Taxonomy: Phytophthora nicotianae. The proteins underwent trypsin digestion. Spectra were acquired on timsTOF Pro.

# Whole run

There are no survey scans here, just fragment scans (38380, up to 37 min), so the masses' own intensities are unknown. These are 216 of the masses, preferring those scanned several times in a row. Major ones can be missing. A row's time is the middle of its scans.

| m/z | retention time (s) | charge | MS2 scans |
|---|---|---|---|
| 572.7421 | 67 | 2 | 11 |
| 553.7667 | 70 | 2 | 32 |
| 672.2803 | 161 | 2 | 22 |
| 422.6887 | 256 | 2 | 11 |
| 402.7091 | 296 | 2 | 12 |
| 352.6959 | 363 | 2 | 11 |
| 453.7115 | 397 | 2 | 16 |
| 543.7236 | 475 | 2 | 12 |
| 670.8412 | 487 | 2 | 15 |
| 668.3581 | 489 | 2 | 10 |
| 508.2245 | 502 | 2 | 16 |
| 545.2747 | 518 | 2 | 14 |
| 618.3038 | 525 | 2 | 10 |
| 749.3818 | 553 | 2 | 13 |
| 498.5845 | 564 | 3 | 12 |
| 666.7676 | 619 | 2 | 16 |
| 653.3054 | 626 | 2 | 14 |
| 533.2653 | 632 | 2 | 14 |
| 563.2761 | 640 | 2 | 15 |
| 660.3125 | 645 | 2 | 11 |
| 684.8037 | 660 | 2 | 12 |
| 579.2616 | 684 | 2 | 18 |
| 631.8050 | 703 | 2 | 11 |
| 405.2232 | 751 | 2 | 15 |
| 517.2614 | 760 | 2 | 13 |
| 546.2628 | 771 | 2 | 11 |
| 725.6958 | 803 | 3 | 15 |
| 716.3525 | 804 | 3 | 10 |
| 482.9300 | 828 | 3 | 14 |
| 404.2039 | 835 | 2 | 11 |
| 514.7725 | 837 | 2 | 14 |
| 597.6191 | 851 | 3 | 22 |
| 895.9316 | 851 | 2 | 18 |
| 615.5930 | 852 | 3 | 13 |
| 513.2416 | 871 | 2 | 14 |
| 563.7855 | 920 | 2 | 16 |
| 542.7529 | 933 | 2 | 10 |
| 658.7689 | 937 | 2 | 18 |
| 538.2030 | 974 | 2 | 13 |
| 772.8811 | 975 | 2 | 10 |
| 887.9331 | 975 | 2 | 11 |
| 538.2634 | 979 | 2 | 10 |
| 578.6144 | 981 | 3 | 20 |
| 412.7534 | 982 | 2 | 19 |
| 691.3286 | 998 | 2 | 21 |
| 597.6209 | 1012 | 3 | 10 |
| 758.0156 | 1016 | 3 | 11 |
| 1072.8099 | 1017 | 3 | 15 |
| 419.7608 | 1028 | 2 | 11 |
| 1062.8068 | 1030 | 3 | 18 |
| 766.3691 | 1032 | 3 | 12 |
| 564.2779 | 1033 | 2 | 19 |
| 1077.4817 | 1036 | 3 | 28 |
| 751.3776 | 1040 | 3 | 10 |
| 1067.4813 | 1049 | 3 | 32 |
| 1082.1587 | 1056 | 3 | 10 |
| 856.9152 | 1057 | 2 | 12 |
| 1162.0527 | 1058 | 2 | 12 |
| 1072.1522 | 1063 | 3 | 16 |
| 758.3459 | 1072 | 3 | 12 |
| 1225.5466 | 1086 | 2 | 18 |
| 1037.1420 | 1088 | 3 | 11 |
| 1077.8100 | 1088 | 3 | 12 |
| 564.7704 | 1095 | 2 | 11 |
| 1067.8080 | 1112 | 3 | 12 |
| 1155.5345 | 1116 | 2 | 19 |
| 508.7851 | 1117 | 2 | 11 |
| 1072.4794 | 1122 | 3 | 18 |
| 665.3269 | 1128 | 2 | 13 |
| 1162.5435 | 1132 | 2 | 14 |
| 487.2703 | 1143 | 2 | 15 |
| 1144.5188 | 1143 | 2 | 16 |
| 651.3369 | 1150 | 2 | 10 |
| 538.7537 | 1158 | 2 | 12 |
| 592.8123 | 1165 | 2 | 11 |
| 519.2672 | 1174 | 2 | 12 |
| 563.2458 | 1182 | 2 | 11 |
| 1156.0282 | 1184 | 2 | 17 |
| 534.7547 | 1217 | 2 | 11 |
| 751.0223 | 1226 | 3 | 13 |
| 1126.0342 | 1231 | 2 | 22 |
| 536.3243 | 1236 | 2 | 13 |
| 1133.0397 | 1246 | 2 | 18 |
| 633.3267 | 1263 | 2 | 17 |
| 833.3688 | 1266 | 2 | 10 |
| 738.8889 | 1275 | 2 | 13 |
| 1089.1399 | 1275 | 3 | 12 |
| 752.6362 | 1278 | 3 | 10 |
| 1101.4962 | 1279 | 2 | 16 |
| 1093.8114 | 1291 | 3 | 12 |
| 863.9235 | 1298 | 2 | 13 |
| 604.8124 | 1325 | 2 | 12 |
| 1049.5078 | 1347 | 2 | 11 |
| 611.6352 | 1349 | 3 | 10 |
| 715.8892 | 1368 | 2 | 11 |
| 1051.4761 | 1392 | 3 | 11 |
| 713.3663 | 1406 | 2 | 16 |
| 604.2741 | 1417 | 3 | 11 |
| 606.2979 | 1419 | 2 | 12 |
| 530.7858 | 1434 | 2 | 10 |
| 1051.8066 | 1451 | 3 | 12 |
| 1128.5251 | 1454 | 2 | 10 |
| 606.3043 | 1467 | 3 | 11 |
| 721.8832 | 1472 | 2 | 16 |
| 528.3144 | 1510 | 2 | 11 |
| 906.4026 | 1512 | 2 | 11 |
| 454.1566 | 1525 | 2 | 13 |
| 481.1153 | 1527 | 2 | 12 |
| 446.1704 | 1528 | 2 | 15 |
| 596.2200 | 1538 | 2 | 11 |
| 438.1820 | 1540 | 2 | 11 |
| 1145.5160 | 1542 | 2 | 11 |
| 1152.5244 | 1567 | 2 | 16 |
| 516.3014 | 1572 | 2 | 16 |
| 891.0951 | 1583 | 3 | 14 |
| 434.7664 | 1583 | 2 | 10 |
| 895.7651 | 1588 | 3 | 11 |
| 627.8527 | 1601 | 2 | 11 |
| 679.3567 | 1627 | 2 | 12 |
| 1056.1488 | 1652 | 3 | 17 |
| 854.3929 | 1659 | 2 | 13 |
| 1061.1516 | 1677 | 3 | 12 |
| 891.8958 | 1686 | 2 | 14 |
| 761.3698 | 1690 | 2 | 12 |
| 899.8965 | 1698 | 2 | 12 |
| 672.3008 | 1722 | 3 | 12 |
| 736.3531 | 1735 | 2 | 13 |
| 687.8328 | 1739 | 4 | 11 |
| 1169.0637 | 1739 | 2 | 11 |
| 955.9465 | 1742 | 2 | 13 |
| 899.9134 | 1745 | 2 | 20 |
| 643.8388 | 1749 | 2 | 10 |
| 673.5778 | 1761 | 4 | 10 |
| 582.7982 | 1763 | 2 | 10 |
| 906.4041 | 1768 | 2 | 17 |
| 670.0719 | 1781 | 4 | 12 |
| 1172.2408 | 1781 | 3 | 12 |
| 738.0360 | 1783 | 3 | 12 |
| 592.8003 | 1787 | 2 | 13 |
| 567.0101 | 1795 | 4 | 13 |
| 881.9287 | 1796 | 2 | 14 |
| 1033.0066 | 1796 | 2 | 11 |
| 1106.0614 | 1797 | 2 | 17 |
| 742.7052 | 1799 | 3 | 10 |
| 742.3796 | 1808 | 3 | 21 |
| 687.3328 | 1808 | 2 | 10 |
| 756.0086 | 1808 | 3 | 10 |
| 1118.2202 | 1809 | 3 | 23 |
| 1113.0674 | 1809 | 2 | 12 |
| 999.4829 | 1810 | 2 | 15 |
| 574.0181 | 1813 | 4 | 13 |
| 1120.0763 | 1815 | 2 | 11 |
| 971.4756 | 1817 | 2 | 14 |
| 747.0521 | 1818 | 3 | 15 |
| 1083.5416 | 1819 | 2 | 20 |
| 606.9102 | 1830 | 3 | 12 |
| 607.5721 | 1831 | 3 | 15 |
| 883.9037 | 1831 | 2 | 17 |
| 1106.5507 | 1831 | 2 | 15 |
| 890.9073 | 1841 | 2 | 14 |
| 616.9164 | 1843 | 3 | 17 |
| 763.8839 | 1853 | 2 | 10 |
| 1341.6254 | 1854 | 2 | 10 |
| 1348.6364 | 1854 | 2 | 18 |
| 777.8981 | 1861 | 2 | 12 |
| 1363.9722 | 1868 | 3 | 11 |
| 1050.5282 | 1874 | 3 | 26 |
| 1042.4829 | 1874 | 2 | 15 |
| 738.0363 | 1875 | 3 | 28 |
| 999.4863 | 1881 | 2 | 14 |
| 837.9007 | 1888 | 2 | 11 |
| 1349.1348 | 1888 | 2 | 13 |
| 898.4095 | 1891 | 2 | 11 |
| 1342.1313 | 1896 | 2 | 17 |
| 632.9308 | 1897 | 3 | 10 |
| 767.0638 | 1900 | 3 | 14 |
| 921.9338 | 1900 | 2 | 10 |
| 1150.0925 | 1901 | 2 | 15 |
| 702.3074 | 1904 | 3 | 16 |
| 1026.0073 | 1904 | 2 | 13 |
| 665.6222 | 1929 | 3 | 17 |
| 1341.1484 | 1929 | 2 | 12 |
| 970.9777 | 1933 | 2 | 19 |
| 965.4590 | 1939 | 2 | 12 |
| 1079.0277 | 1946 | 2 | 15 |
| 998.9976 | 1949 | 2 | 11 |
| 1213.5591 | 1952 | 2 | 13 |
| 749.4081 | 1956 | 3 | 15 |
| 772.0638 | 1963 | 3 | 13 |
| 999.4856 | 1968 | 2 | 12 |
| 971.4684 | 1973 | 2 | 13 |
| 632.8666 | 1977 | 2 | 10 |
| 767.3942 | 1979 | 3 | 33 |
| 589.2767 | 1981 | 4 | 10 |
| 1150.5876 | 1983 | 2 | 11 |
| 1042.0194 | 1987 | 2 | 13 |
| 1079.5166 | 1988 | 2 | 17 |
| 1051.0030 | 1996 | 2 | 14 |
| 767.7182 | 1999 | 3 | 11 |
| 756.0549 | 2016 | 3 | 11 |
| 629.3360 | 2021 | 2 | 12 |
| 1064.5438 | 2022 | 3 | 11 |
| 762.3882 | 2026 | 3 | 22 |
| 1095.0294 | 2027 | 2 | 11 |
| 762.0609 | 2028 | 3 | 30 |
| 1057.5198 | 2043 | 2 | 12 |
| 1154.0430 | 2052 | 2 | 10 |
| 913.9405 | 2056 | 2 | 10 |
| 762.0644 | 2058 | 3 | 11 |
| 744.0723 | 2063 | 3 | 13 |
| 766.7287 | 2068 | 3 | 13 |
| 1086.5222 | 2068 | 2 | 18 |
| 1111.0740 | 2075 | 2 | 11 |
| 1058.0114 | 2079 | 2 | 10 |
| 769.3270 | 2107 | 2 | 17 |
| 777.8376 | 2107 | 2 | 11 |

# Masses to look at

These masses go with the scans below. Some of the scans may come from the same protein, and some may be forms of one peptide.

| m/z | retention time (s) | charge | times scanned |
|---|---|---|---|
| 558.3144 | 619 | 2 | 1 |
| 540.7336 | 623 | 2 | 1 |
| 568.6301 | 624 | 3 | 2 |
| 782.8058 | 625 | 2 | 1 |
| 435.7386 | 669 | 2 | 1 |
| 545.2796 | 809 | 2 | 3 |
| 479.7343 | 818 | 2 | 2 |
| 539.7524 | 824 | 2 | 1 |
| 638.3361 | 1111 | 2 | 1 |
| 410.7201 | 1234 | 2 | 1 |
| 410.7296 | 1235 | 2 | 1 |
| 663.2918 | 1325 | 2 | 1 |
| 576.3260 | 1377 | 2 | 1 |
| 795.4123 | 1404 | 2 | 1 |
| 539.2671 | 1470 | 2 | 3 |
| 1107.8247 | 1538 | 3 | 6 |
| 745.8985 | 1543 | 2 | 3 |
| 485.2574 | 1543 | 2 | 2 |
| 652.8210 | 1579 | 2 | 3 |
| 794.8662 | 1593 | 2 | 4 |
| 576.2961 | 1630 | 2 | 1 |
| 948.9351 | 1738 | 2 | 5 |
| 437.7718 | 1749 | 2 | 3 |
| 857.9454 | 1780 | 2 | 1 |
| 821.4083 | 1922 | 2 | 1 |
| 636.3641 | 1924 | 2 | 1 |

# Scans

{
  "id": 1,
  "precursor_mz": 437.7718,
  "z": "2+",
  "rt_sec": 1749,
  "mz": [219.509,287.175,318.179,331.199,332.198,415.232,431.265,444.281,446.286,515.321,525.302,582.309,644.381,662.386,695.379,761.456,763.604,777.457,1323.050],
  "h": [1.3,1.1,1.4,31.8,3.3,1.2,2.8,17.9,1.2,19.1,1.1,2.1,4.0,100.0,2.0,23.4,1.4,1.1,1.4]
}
Best hit: LVFALPSK
How sure: 99%
Alternatives: nothing close
Source protein: cytochrome-b5 reductase (AM587_10008683, W2GA58)
Annotated peaks:
internal-VFA: 318.179
y3: 331.199
internal-FAL: 332.198
b4: 431.265
y4: 444.281
y5: 515.321
y6-H2O: 644.381
y6: 662.386
y7: 761.456

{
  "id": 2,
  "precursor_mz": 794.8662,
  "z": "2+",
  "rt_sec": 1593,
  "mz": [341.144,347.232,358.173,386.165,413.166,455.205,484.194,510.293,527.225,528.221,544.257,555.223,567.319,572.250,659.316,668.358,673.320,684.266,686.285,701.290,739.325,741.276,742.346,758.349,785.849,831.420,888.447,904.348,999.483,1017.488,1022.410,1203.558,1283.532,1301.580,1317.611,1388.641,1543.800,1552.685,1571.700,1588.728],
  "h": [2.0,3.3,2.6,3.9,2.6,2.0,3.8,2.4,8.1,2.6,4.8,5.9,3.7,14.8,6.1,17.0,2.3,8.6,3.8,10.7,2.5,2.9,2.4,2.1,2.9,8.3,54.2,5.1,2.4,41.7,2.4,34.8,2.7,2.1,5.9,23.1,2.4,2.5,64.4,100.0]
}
Best hit: AEANWEGYTGYVTK
How sure: 99%
Alternatives: nothing close
Source protein: cytochrome-b5 reductase (AM587_10008683, W2GA58)
Annotated peaks:
y3: 347.232
a4: 358.173
b4: 386.165
y4: 510.293
b5-NH3: 555.223
y5: 567.319
b5: 572.250
y11++: 659.316
y6: 668.358
b6-NH3: 684.266
b6: 701.290
b7-NH3: 741.276
p-H2O++: 785.849
y7: 831.420
y8: 888.447
b8-NH3: 904.348
y9-H2O: 999.483
y9: 1017.488
b9: 1022.410
y10: 1203.558
y11: 1317.611
y12: 1388.641
p: 1588.728

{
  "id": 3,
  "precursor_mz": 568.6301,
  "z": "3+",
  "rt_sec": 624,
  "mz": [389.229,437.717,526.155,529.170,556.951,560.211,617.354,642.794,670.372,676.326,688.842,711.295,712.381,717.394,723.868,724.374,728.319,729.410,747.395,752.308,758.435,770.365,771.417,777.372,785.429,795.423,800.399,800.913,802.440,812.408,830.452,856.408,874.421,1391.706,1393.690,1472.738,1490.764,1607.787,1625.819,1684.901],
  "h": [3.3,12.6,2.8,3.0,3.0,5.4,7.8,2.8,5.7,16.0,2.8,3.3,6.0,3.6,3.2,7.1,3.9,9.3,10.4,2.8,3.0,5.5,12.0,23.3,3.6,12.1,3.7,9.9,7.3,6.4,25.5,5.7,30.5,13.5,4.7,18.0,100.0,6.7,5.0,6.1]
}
Best hit: NVVRPYTPTNTNAEK
How sure: 99%
Alternatives: nothing close
Source protein: cytochrome-b5 reductase (AM587_10008683, W2GA58)
Annotated peaks:
y8++: 437.717
y6: 676.326
b6-NH3: 712.381
b6: 729.410
y7: 777.372
y14++: 795.423
b7: 830.452
y8-H2O: 856.408
y8: 874.421
y12: 1391.706
y13-H2O: 1472.738
y13: 1490.764

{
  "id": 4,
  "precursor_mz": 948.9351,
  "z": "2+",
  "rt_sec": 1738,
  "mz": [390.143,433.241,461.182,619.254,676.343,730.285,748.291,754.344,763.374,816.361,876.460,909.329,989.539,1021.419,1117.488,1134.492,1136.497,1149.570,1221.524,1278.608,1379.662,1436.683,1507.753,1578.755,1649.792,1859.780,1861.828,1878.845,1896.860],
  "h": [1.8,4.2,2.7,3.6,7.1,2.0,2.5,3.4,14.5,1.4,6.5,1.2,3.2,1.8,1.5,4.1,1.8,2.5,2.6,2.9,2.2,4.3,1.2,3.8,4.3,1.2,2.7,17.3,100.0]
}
Best hit: no reliable match

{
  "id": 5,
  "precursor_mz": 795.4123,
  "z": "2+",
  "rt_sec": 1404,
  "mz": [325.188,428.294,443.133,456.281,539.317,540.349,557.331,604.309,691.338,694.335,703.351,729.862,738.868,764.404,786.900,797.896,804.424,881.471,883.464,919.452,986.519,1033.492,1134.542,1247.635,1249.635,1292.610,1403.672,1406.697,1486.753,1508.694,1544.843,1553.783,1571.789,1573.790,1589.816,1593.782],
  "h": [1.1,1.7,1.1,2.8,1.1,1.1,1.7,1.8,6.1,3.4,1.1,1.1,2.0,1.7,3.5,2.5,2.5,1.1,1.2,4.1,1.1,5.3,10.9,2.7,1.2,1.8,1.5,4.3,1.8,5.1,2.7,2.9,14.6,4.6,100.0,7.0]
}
Best hit: LAGTLTNDLSSENVR
How sure: 99%
Alternatives: nothing close
Source protein: Dynein alpha chain (AM587_10009912, A0A0W8C8B2)
Annotated peaks:
b4-H2O: 325.188
b5: 456.281
b6-H2O: 539.317
b6: 557.331
y5: 604.309
y6: 691.338
y13++: 703.351
y14-H2O++: 729.862
y14++: 738.868
p-NH3++: 786.900
y7: 804.424
b9-H2O: 881.471
y8: 919.452
b10: 986.519
y9: 1033.492
y10: 1134.542
y11: 1247.635
p: 1589.816

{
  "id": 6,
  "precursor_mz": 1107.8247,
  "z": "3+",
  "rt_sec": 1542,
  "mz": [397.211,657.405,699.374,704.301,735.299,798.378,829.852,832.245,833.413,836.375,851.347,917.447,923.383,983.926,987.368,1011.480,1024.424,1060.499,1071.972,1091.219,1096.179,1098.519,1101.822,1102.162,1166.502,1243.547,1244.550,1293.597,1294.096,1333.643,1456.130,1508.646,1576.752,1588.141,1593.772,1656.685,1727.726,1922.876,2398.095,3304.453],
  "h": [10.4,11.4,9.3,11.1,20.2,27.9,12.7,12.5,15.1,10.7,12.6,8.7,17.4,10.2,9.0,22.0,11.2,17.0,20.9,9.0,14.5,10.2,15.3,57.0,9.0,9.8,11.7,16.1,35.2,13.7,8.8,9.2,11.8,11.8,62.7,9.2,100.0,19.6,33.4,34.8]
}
Best hit: none found

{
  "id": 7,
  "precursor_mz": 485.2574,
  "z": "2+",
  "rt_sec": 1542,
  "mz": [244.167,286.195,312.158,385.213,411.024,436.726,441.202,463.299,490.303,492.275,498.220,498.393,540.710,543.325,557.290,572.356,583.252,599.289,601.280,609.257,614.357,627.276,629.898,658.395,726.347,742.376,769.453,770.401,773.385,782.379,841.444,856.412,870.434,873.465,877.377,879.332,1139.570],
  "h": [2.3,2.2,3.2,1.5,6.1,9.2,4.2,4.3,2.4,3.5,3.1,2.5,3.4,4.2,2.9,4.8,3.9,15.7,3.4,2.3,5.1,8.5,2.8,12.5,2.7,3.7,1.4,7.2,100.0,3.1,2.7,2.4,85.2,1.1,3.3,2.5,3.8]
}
Best hit: VPDDLWPK
How sure: 75%
Alternatives: nothing close
Source protein: Cellulose synthase 1 (CesA1, W2GM90), if the peptide is right
Annotated peaks:
y2: 244.167
b3: 312.158
internal-PDDL: 441.202
y4: 543.325
internal-PDDLW: 627.276
b6: 726.347
y6: 773.385
y7: 870.434

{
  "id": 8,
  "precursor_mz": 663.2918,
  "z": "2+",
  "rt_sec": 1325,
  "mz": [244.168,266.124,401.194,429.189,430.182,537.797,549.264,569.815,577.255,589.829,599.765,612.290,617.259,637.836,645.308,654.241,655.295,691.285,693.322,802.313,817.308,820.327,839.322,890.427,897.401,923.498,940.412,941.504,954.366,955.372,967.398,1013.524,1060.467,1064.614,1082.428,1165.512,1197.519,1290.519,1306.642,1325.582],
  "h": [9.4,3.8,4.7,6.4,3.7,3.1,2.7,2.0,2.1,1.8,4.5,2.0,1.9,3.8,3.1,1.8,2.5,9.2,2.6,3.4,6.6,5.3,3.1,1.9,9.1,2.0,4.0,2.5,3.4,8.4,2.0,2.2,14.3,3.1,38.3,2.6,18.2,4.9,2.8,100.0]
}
Best hit: GAHYFDEFDPK
How sure: 99%
Alternatives: nothing close
Source protein: Cellulose synthase 1 (CesA1, W2GM90)
Annotated peaks:
y2: 244.168
b3: 266.124
a4: 401.194
b4: 429.189
b6: 691.285
b7-H2O: 802.313
b7: 820.327
y7: 897.401
b8: 967.398
y8: 1060.467
b9: 1082.428
y9: 1197.519
p: 1325.582

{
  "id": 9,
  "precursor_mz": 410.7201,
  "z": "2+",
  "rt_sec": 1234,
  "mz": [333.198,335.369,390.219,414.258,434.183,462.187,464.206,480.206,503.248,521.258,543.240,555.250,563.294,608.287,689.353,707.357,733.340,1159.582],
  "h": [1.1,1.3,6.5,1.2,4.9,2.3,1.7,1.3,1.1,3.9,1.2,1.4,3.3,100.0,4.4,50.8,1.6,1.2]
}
Best hit: LVSMGWK
How sure: 99%
Alternatives: nothing close
Source protein: Cellulose synthase 1 (CesA1, W2GM90)
Annotated peaks:
y2: 333.198
y3: 390.219
internal-SMGW: 462.187
y4-H2O: 503.248
y4: 521.258
y5: 608.287
y6-H2O: 689.353
y6: 707.357

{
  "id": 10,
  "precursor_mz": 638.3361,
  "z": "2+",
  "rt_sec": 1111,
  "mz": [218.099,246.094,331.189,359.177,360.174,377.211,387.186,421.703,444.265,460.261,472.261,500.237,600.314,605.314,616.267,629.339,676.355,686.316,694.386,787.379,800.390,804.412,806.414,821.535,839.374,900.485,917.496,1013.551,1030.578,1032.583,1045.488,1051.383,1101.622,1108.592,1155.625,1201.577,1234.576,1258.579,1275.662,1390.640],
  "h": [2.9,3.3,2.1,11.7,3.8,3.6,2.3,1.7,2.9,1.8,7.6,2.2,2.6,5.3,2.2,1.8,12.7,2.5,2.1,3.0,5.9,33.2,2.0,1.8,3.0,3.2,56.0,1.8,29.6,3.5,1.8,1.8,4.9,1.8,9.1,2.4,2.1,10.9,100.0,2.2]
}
Best hit: C[Propionamide]AIIQAEVTEK
How sure: 90%
Alternatives: nothing close
Source protein: Dynein alpha chain (AM587_10009912, A0A0W8C8B2)
Annotated peaks:
a2: 218.099
b2: 246.094
b3: 359.177
y3-NH3: 360.174
a4: 444.265
b4: 472.261
b5: 600.314
y5: 605.314
p-H2O++: 629.339
y6: 676.355
y7-NH3: 787.379
b7: 800.390
y7: 804.412
y8-NH3: 900.485
y8: 917.496
y9-NH3: 1013.551
y9: 1030.578
y10: 1101.622
p: 1275.662

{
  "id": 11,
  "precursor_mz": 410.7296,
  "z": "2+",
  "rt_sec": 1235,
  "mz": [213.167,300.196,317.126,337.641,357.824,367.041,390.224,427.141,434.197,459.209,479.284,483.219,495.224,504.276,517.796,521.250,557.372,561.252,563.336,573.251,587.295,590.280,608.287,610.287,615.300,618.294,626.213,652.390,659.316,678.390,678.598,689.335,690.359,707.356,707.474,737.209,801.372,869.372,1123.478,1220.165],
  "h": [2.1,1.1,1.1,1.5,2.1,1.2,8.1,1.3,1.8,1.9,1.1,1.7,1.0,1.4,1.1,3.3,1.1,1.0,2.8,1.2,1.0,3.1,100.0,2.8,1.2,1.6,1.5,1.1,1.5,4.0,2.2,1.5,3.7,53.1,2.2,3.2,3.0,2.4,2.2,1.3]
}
Best hit: LVSMGWK
How sure: 45%
Alternatives: nothing close
Source protein: Cellulose synthase 1 (CesA1, W2GM90), if the peptide is right
Annotated peaks:
b3: 300.196
y4: 521.250
y5-H2O: 590.280
y5: 608.287
y6-H2O: 689.335
y6: 707.356

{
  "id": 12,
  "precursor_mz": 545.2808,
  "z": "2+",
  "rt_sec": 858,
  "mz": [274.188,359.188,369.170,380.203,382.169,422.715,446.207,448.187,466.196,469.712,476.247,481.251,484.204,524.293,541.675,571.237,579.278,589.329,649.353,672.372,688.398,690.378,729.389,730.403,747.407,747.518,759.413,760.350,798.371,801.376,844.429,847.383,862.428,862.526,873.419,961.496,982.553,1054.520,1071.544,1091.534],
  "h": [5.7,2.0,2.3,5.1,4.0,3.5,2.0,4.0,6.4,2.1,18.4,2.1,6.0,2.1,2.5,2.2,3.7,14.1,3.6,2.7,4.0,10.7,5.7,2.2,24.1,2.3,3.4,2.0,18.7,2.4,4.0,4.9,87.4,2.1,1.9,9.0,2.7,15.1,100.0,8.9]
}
Best hit: QVN[Deamidated]GTLSDVR
How sure: 99%
Alternatives: nothing close
Source protein: Cellulose synthase 1 (CesA1, W2GM90)
Annotated peaks:
y2: 274.188
b4-H2O: 382.169
y8-H2O++: 422.715
y4: 476.247
y9++: 481.251
b5-NH3: 484.204
y5: 589.329
y6-H2O: 672.372
y6: 690.378
y7-H2O: 729.389
y7: 747.407
b8-H2O: 798.371
y8: 862.428
y9: 961.496

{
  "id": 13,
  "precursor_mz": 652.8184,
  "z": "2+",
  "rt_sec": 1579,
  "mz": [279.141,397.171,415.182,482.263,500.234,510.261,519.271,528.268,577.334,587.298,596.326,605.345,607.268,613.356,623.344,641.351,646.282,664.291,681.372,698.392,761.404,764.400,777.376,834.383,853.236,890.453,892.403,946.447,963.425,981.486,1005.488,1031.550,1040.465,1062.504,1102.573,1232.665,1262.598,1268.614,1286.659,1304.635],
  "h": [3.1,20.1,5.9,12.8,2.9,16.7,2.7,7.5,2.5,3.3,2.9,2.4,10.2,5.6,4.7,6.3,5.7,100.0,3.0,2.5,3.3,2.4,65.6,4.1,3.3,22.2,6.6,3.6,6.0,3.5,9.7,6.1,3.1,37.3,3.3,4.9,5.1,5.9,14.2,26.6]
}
Best hit: EIGDLLGSEESR
How sure: 99%
Alternatives: nothing close
Source protein: Dynein alpha chain (AM587_10009912, A0A0W8C8B2)
Annotated peaks:
b4-H2O: 397.171
b4: 415.182
b5-H2O: 510.261
b5: 528.268
y5: 607.268
a6: 613.356
b6-H2O: 623.344
b6: 641.351
y6-H2O: 646.282
y6: 664.291
y7: 777.376
y8: 890.453
y9: 1005.488
y10: 1062.504
p: 1304.635

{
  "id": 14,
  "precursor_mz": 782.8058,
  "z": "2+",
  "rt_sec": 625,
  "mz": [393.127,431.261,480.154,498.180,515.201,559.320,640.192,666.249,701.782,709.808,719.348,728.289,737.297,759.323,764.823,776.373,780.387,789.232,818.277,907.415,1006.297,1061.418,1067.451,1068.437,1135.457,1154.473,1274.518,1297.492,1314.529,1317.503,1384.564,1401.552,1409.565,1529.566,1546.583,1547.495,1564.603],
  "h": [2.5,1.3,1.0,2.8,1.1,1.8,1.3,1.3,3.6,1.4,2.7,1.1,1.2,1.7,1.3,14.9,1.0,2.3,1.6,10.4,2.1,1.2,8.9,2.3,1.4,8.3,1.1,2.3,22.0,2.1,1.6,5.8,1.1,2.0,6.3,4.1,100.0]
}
Best hit: YSC[Carbamidomethyl]SC[Carbamidomethyl]MGC[Carbamidomethyl]QNVAK
How sure: 99%
Alternatives: nothing close
Source protein: Cellulose synthase 1 (CesA1, W2GM90)
Annotated peaks:
b3-H2O: 393.127
y4: 431.261
b4-H2O: 480.154
y5: 559.320
b5-H2O: 640.192
y6: 719.348
y7: 776.373
b6: 789.232
y8: 907.415
b8: 1006.297
y9: 1067.451
y10: 1154.473
y11-NH3: 1297.492
y11: 1314.529
y12: 1401.552
p: 1564.603

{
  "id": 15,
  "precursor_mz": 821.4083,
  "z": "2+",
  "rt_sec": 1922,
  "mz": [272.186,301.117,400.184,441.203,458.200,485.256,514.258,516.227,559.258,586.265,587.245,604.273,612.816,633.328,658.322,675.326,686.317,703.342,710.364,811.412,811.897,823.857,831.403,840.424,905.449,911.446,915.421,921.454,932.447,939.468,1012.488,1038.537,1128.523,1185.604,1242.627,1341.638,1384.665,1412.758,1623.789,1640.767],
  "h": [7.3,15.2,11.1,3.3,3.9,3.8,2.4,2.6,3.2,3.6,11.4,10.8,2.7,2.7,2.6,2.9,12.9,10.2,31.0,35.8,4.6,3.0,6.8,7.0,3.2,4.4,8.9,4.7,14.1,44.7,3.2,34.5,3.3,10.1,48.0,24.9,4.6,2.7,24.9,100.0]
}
Best hit: DNAVGFVQTPQYFR
How sure: 99%
Alternatives: nothing close
Source protein: Cellulose synthase 1 (CesA1, W2GM90)
Annotated peaks:
b3: 301.117
b4: 400.184
y3: 485.256
b6-H2O: 586.265
b6-NH3: 587.245
b6: 604.273
y10-H2O++: 612.816
b7-NH3: 686.317
b7: 703.342
y5: 710.364
y6: 811.412
b8: 831.403
b9-NH3: 915.421
y7-H2O: 921.454
b9: 932.447
y7: 939.468
b10-NH3: 1012.488
y8: 1038.537
y9: 1185.604
y10: 1242.627

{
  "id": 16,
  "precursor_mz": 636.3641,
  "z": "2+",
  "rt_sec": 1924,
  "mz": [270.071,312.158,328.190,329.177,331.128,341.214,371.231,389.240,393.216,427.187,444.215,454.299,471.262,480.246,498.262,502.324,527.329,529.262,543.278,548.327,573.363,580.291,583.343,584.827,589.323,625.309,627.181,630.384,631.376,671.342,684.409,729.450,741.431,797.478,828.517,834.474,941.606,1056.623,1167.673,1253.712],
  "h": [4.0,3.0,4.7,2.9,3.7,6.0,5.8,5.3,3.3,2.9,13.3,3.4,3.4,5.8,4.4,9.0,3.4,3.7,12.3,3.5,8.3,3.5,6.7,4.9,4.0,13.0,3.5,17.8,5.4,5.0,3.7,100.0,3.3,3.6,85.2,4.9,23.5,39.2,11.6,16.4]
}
Best hit: NTDLVVGAIELK
How sure: 99%
Alternatives: nothing close
Source protein: Cellulose synthase 1 (CesA1, W2GM90)
Annotated peaks:
internal-DLV: 328.190
b3: 331.128
y3-H2O: 371.231
y3: 389.240
b4-NH3: 427.187
b4: 444.215
y4: 502.324
b5: 543.278
y5: 573.363
y6: 630.384
y7: 729.450
y8: 828.517
y9: 941.606
y10: 1056.623

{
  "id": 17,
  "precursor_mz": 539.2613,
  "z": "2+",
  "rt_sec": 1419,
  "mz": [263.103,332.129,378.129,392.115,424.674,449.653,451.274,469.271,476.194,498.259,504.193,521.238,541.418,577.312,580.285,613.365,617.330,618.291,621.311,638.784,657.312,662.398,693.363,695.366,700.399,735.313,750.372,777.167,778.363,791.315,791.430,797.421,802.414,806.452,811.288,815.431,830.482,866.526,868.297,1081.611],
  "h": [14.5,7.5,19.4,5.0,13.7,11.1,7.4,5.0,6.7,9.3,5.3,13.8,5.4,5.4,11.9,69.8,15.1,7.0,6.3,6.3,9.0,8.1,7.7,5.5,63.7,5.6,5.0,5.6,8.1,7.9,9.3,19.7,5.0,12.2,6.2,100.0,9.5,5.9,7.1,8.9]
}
Best hit: DFDSPEVIR
How sure: 60%
Alternatives: nothing close
Source protein: Dynein alpha chain (AM587_10009912, A0A0W8C8B2), if the peptide is right
Annotated peaks:
b2: 263.103
b3: 378.129
y5: 613.365
y6: 700.399
y7-H2O: 797.421
y7: 815.431

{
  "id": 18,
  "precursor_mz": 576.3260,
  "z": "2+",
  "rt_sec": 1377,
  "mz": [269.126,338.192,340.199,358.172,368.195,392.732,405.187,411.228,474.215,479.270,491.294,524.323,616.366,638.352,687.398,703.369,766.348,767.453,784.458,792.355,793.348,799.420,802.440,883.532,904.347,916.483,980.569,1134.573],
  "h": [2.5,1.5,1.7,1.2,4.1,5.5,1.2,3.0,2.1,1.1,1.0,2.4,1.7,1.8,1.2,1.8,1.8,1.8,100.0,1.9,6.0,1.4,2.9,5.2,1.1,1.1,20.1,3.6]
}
Best hit: GNPVPAIELNK
How sure: 99%
Alternatives: nothing close
Source protein: Cellulose synthase 1 (CesA1, W2GM90)
Annotated peaks:
b3: 269.126
a4: 340.199
b4: 368.195
y7++: 392.732
y5: 616.366
internal-PAIELN: 638.352
y6: 687.398
y7: 784.458
y8: 883.532
y9: 980.569

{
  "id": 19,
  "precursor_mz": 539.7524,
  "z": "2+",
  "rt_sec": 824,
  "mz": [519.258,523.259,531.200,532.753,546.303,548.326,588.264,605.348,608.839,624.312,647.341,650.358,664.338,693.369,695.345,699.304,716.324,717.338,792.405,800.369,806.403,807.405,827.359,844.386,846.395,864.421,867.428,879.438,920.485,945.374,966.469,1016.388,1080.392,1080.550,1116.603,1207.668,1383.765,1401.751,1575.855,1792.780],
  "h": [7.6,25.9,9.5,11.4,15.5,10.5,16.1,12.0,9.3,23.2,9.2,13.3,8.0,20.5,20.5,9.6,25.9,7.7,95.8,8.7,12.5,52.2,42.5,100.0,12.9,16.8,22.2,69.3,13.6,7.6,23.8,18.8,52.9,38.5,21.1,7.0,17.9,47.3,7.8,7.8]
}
Best hit: no reliable match

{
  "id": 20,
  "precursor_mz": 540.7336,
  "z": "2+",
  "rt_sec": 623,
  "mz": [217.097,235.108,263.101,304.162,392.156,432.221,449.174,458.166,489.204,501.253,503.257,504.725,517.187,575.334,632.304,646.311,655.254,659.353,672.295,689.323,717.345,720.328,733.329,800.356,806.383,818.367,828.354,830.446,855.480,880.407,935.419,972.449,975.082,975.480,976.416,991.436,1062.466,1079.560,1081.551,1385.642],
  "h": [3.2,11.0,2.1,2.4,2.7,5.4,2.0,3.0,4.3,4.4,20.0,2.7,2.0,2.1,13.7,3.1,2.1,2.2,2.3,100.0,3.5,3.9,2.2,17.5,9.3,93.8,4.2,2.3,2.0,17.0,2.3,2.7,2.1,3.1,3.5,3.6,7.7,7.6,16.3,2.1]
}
Best hit: DFEGEAQER
How sure: 98%
Alternatives: nothing close
Source protein: Cellulose synthase 1 (CesA1, W2GM90)
Annotated peaks:
a2: 235.108
b2: 263.101
y2: 304.162
y3: 432.221
b4: 449.174
y4: 503.257
y5: 632.304
y6-NH3: 672.295
y6: 689.323
y7-H2O: 800.356
y7: 818.367

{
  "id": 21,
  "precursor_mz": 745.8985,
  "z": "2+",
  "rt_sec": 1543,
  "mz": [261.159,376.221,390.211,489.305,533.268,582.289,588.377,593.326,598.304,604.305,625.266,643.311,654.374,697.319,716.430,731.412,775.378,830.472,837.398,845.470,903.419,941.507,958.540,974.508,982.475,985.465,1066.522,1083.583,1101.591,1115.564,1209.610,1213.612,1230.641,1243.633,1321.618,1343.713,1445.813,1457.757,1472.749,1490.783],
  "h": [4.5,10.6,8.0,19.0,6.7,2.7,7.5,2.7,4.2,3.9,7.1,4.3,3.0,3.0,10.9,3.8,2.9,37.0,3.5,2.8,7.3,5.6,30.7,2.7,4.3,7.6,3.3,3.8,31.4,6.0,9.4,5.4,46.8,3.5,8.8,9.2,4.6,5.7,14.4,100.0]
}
Best hit: none found

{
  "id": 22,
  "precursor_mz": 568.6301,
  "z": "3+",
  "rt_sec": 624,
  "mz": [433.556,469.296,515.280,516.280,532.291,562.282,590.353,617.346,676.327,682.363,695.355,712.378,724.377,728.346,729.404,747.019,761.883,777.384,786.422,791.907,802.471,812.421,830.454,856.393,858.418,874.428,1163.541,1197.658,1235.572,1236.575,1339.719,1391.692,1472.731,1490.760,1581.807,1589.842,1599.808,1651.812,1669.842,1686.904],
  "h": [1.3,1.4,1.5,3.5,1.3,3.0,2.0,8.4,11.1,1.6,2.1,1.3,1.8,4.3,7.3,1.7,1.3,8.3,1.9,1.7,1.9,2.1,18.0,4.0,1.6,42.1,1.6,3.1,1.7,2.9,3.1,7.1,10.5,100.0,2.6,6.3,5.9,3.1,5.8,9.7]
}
The same precursor as scan 3 and at about the same time. Shared peaks include that scan's b6, b7, y6, y7, y8, y12 and y13.
Best hit: NVVRPYTPTNTNAEK
How sure: 99%
Alternatives: nothing close
Source protein: cytochrome-b5 reductase (AM587_10008683, W2GA58)
Annotated peaks:
y5: 562.282
y6: 676.327
b6-NH3: 712.378
b6: 729.404
y7: 777.384
y14-H2O++: 786.422
b7: 830.454
y8: 874.428
y12: 1391.692
y13: 1490.760
y14: 1589.842

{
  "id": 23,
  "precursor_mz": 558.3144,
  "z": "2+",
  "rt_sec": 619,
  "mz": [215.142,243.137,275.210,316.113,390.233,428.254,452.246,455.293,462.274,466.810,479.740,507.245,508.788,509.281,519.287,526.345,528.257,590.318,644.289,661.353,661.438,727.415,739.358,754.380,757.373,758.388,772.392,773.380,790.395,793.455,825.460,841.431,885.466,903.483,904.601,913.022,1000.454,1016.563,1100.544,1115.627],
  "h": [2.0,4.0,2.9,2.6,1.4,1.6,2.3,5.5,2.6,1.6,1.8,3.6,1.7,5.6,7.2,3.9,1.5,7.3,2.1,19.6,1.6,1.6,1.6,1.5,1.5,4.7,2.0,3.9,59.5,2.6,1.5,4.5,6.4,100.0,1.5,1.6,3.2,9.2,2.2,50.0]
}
Best hit: VILEAAEDKK
How sure: 99%
Alternatives: nothing close
Source protein: Dynein alpha chain (AM587_10009912, A0A0W8C8B2)
Annotated peaks:
internal-LE-CO: 215.142
internal-LE: 243.137
y2: 275.210
internal-AED: 316.113
y3: 390.233
y8++: 452.246
b4: 455.293
y9++: 508.788
y4: 519.287
y5: 590.318
y6: 661.353
y7-H2O: 772.392
y7-NH3: 773.380
y7: 790.395
b8: 841.431
y8-H2O: 885.466
y8: 903.483
y9: 1016.563

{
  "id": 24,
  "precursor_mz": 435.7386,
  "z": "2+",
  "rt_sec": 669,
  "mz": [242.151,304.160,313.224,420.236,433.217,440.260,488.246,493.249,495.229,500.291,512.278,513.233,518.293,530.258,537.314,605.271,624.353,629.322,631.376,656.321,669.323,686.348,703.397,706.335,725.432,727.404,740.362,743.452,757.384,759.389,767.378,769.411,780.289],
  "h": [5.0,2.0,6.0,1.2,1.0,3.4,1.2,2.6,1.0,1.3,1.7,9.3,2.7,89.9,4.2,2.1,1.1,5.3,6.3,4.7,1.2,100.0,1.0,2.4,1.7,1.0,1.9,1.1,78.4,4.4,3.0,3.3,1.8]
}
Best hit: IAGVPEER
How sure: 99%
Alternatives: nothing close
Source protein: Cellulose synthase 1 (CesA1, W2GM90)
Annotated peaks:
b3: 242.151
y2: 304.160
y4-NH3: 513.233
y4: 530.258
y5: 629.322
y6-NH3: 669.323
y6: 686.348
y7-NH3: 740.362
y7: 757.384

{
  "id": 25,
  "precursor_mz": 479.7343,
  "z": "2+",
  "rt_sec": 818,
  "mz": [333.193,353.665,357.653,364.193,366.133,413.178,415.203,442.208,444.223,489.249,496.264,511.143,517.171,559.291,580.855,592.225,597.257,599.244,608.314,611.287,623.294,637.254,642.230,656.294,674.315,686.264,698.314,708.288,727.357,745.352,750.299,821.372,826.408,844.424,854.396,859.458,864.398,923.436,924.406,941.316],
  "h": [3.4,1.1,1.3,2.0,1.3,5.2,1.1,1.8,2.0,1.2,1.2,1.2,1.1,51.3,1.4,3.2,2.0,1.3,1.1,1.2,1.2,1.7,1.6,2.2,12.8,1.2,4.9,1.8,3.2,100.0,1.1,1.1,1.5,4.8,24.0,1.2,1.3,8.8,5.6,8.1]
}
Best hit: NVADPEWK
How sure: 99%
Alternatives: nothing close
Source protein: Cellulose synthase 1 (CesA1, W2GM90)
Annotated peaks:
y2: 333.193
y3-H2O: 444.223
y4: 559.291
y5: 674.315
y6: 745.352
y7-H2O: 826.408
y7: 844.424

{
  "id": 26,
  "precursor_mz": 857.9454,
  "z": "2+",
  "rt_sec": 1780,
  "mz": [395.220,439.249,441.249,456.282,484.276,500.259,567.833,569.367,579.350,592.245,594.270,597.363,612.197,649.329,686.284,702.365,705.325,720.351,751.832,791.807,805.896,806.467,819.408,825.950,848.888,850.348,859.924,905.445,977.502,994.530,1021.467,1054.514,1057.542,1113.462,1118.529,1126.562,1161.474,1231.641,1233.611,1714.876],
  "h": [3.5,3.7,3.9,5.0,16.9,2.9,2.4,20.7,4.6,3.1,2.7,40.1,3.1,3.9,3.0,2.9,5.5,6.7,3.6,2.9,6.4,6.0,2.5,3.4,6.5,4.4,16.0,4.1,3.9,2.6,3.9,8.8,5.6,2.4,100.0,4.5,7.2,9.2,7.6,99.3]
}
Best hit: LAEGLIPDSVAGAM[Oxidation]AQR
How sure: 85%
Alternatives: nothing close
Source protein: Cellulose synthase 1 (CesA1, W2GM90)
Annotated peaks:
a5: 456.282
b5: 484.276
a6: 569.367
b6-H2O: 579.350
b6: 597.363
y7: 720.351
y8: 819.408
p-CH4SO++: 825.950
y10: 1021.467
y11: 1118.529
p: 1714.876

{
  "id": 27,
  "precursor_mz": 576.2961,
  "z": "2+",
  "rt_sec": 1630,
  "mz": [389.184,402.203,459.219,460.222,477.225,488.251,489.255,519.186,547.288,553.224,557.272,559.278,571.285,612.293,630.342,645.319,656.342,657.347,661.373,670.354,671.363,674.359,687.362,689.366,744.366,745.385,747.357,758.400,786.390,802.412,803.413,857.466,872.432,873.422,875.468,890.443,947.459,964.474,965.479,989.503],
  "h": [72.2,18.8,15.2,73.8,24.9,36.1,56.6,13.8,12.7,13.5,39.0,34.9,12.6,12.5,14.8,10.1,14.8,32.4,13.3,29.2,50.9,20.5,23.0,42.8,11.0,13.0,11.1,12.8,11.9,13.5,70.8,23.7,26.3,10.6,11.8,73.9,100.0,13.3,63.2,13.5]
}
Best hit: unknown

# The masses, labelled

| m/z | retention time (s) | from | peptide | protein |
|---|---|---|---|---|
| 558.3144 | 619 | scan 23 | VILEAAEDKK | Dynein alpha chain (A0A0W8C8B2) |
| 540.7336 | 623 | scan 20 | DFEGEAQER | CesA1 |
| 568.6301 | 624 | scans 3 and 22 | NVVRPYTPTNTNAEK | cytochrome-b5 reductase (W2GA58) |
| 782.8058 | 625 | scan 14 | YSC[Carbamidomethyl]SC[Carbamidomethyl]MGC[Carbamidomethyl]QNVAK | CesA1 |
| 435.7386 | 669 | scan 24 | IAGVPEER | CesA1 |
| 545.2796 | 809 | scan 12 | QVN[Deamidated]GTLSDVR | CesA1 |
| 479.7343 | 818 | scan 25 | NVADPEWK | CesA1 |
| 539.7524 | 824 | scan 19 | unassigned | - |
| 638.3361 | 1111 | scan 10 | C[Propionamide]AIIQAEVTEK | Dynein alpha chain (A0A0W8C8B2) |
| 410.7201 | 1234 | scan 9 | LVSMGWK | CesA1 |
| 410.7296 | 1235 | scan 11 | LVSMGWK (only a guess) | CesA1, if the peptide is right |
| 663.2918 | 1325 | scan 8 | GAHYFDEFDPK | CesA1 |
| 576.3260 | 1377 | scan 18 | GNPVPAIELNK | CesA1 |
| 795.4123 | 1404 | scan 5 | LAGTLTNDLSSENVR | Dynein alpha chain (A0A0W8C8B2) |
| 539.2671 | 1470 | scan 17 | DFDSPEVIR (uncertain) | Dynein alpha chain (A0A0W8C8B2), if the peptide is right |
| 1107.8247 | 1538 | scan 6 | unassigned | - |
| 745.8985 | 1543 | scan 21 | unassigned | - |
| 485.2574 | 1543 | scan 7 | VPDDLWPK (uncertain) | CesA1, if the peptide is right |
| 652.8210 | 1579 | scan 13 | EIGDLLGSEESR | Dynein alpha chain (A0A0W8C8B2) |
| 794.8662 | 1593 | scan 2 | AEANWEGYTGYVTK | cytochrome-b5 reductase (W2GA58) |
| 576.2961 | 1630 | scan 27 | unassigned | - |
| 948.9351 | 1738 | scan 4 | unassigned | - |
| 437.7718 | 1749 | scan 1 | LVFALPSK | cytochrome-b5 reductase (W2GA58) |
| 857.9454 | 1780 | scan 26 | LAEGLIPDSVAGAM[Oxidation]AQR | CesA1 |
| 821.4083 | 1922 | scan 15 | DNAVGFVQTPQYFR | CesA1 |
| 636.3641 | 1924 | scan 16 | NTDLVVGAIELK | CesA1 |

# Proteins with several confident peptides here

- Scans 1, 2, 3 and 22: 3 peptides of cytochrome-b5 reductase (AM587_10008683, W2GA58). These scans cover residues 69-76, 98-112 and 225-238 of its 296 residues.
- Scans 5, 10, 13 and 23: 4 peptides of Dynein alpha chain (AM587_10009912, A0A0W8C8B2). These scans cover residues 2544-2555, 2639-2648, 2679-2689 and 2907-2921 of its 4148 residues. Scan 17 may belong here too.
- Scans 8, 9, 12, 14, 15, 16, 18, 20, 24, 25 and 26: 11 peptides of Cellulose synthase 1 (CesA1, W2GM90). These scans cover residues 114-125, 317-327, 384-394, 532-544, 552-559, 582-591, 638-651, 718-724, 731-739, 742-758 and 776-783 of its 1016 residues. Scans 7 and 11 may belong here too.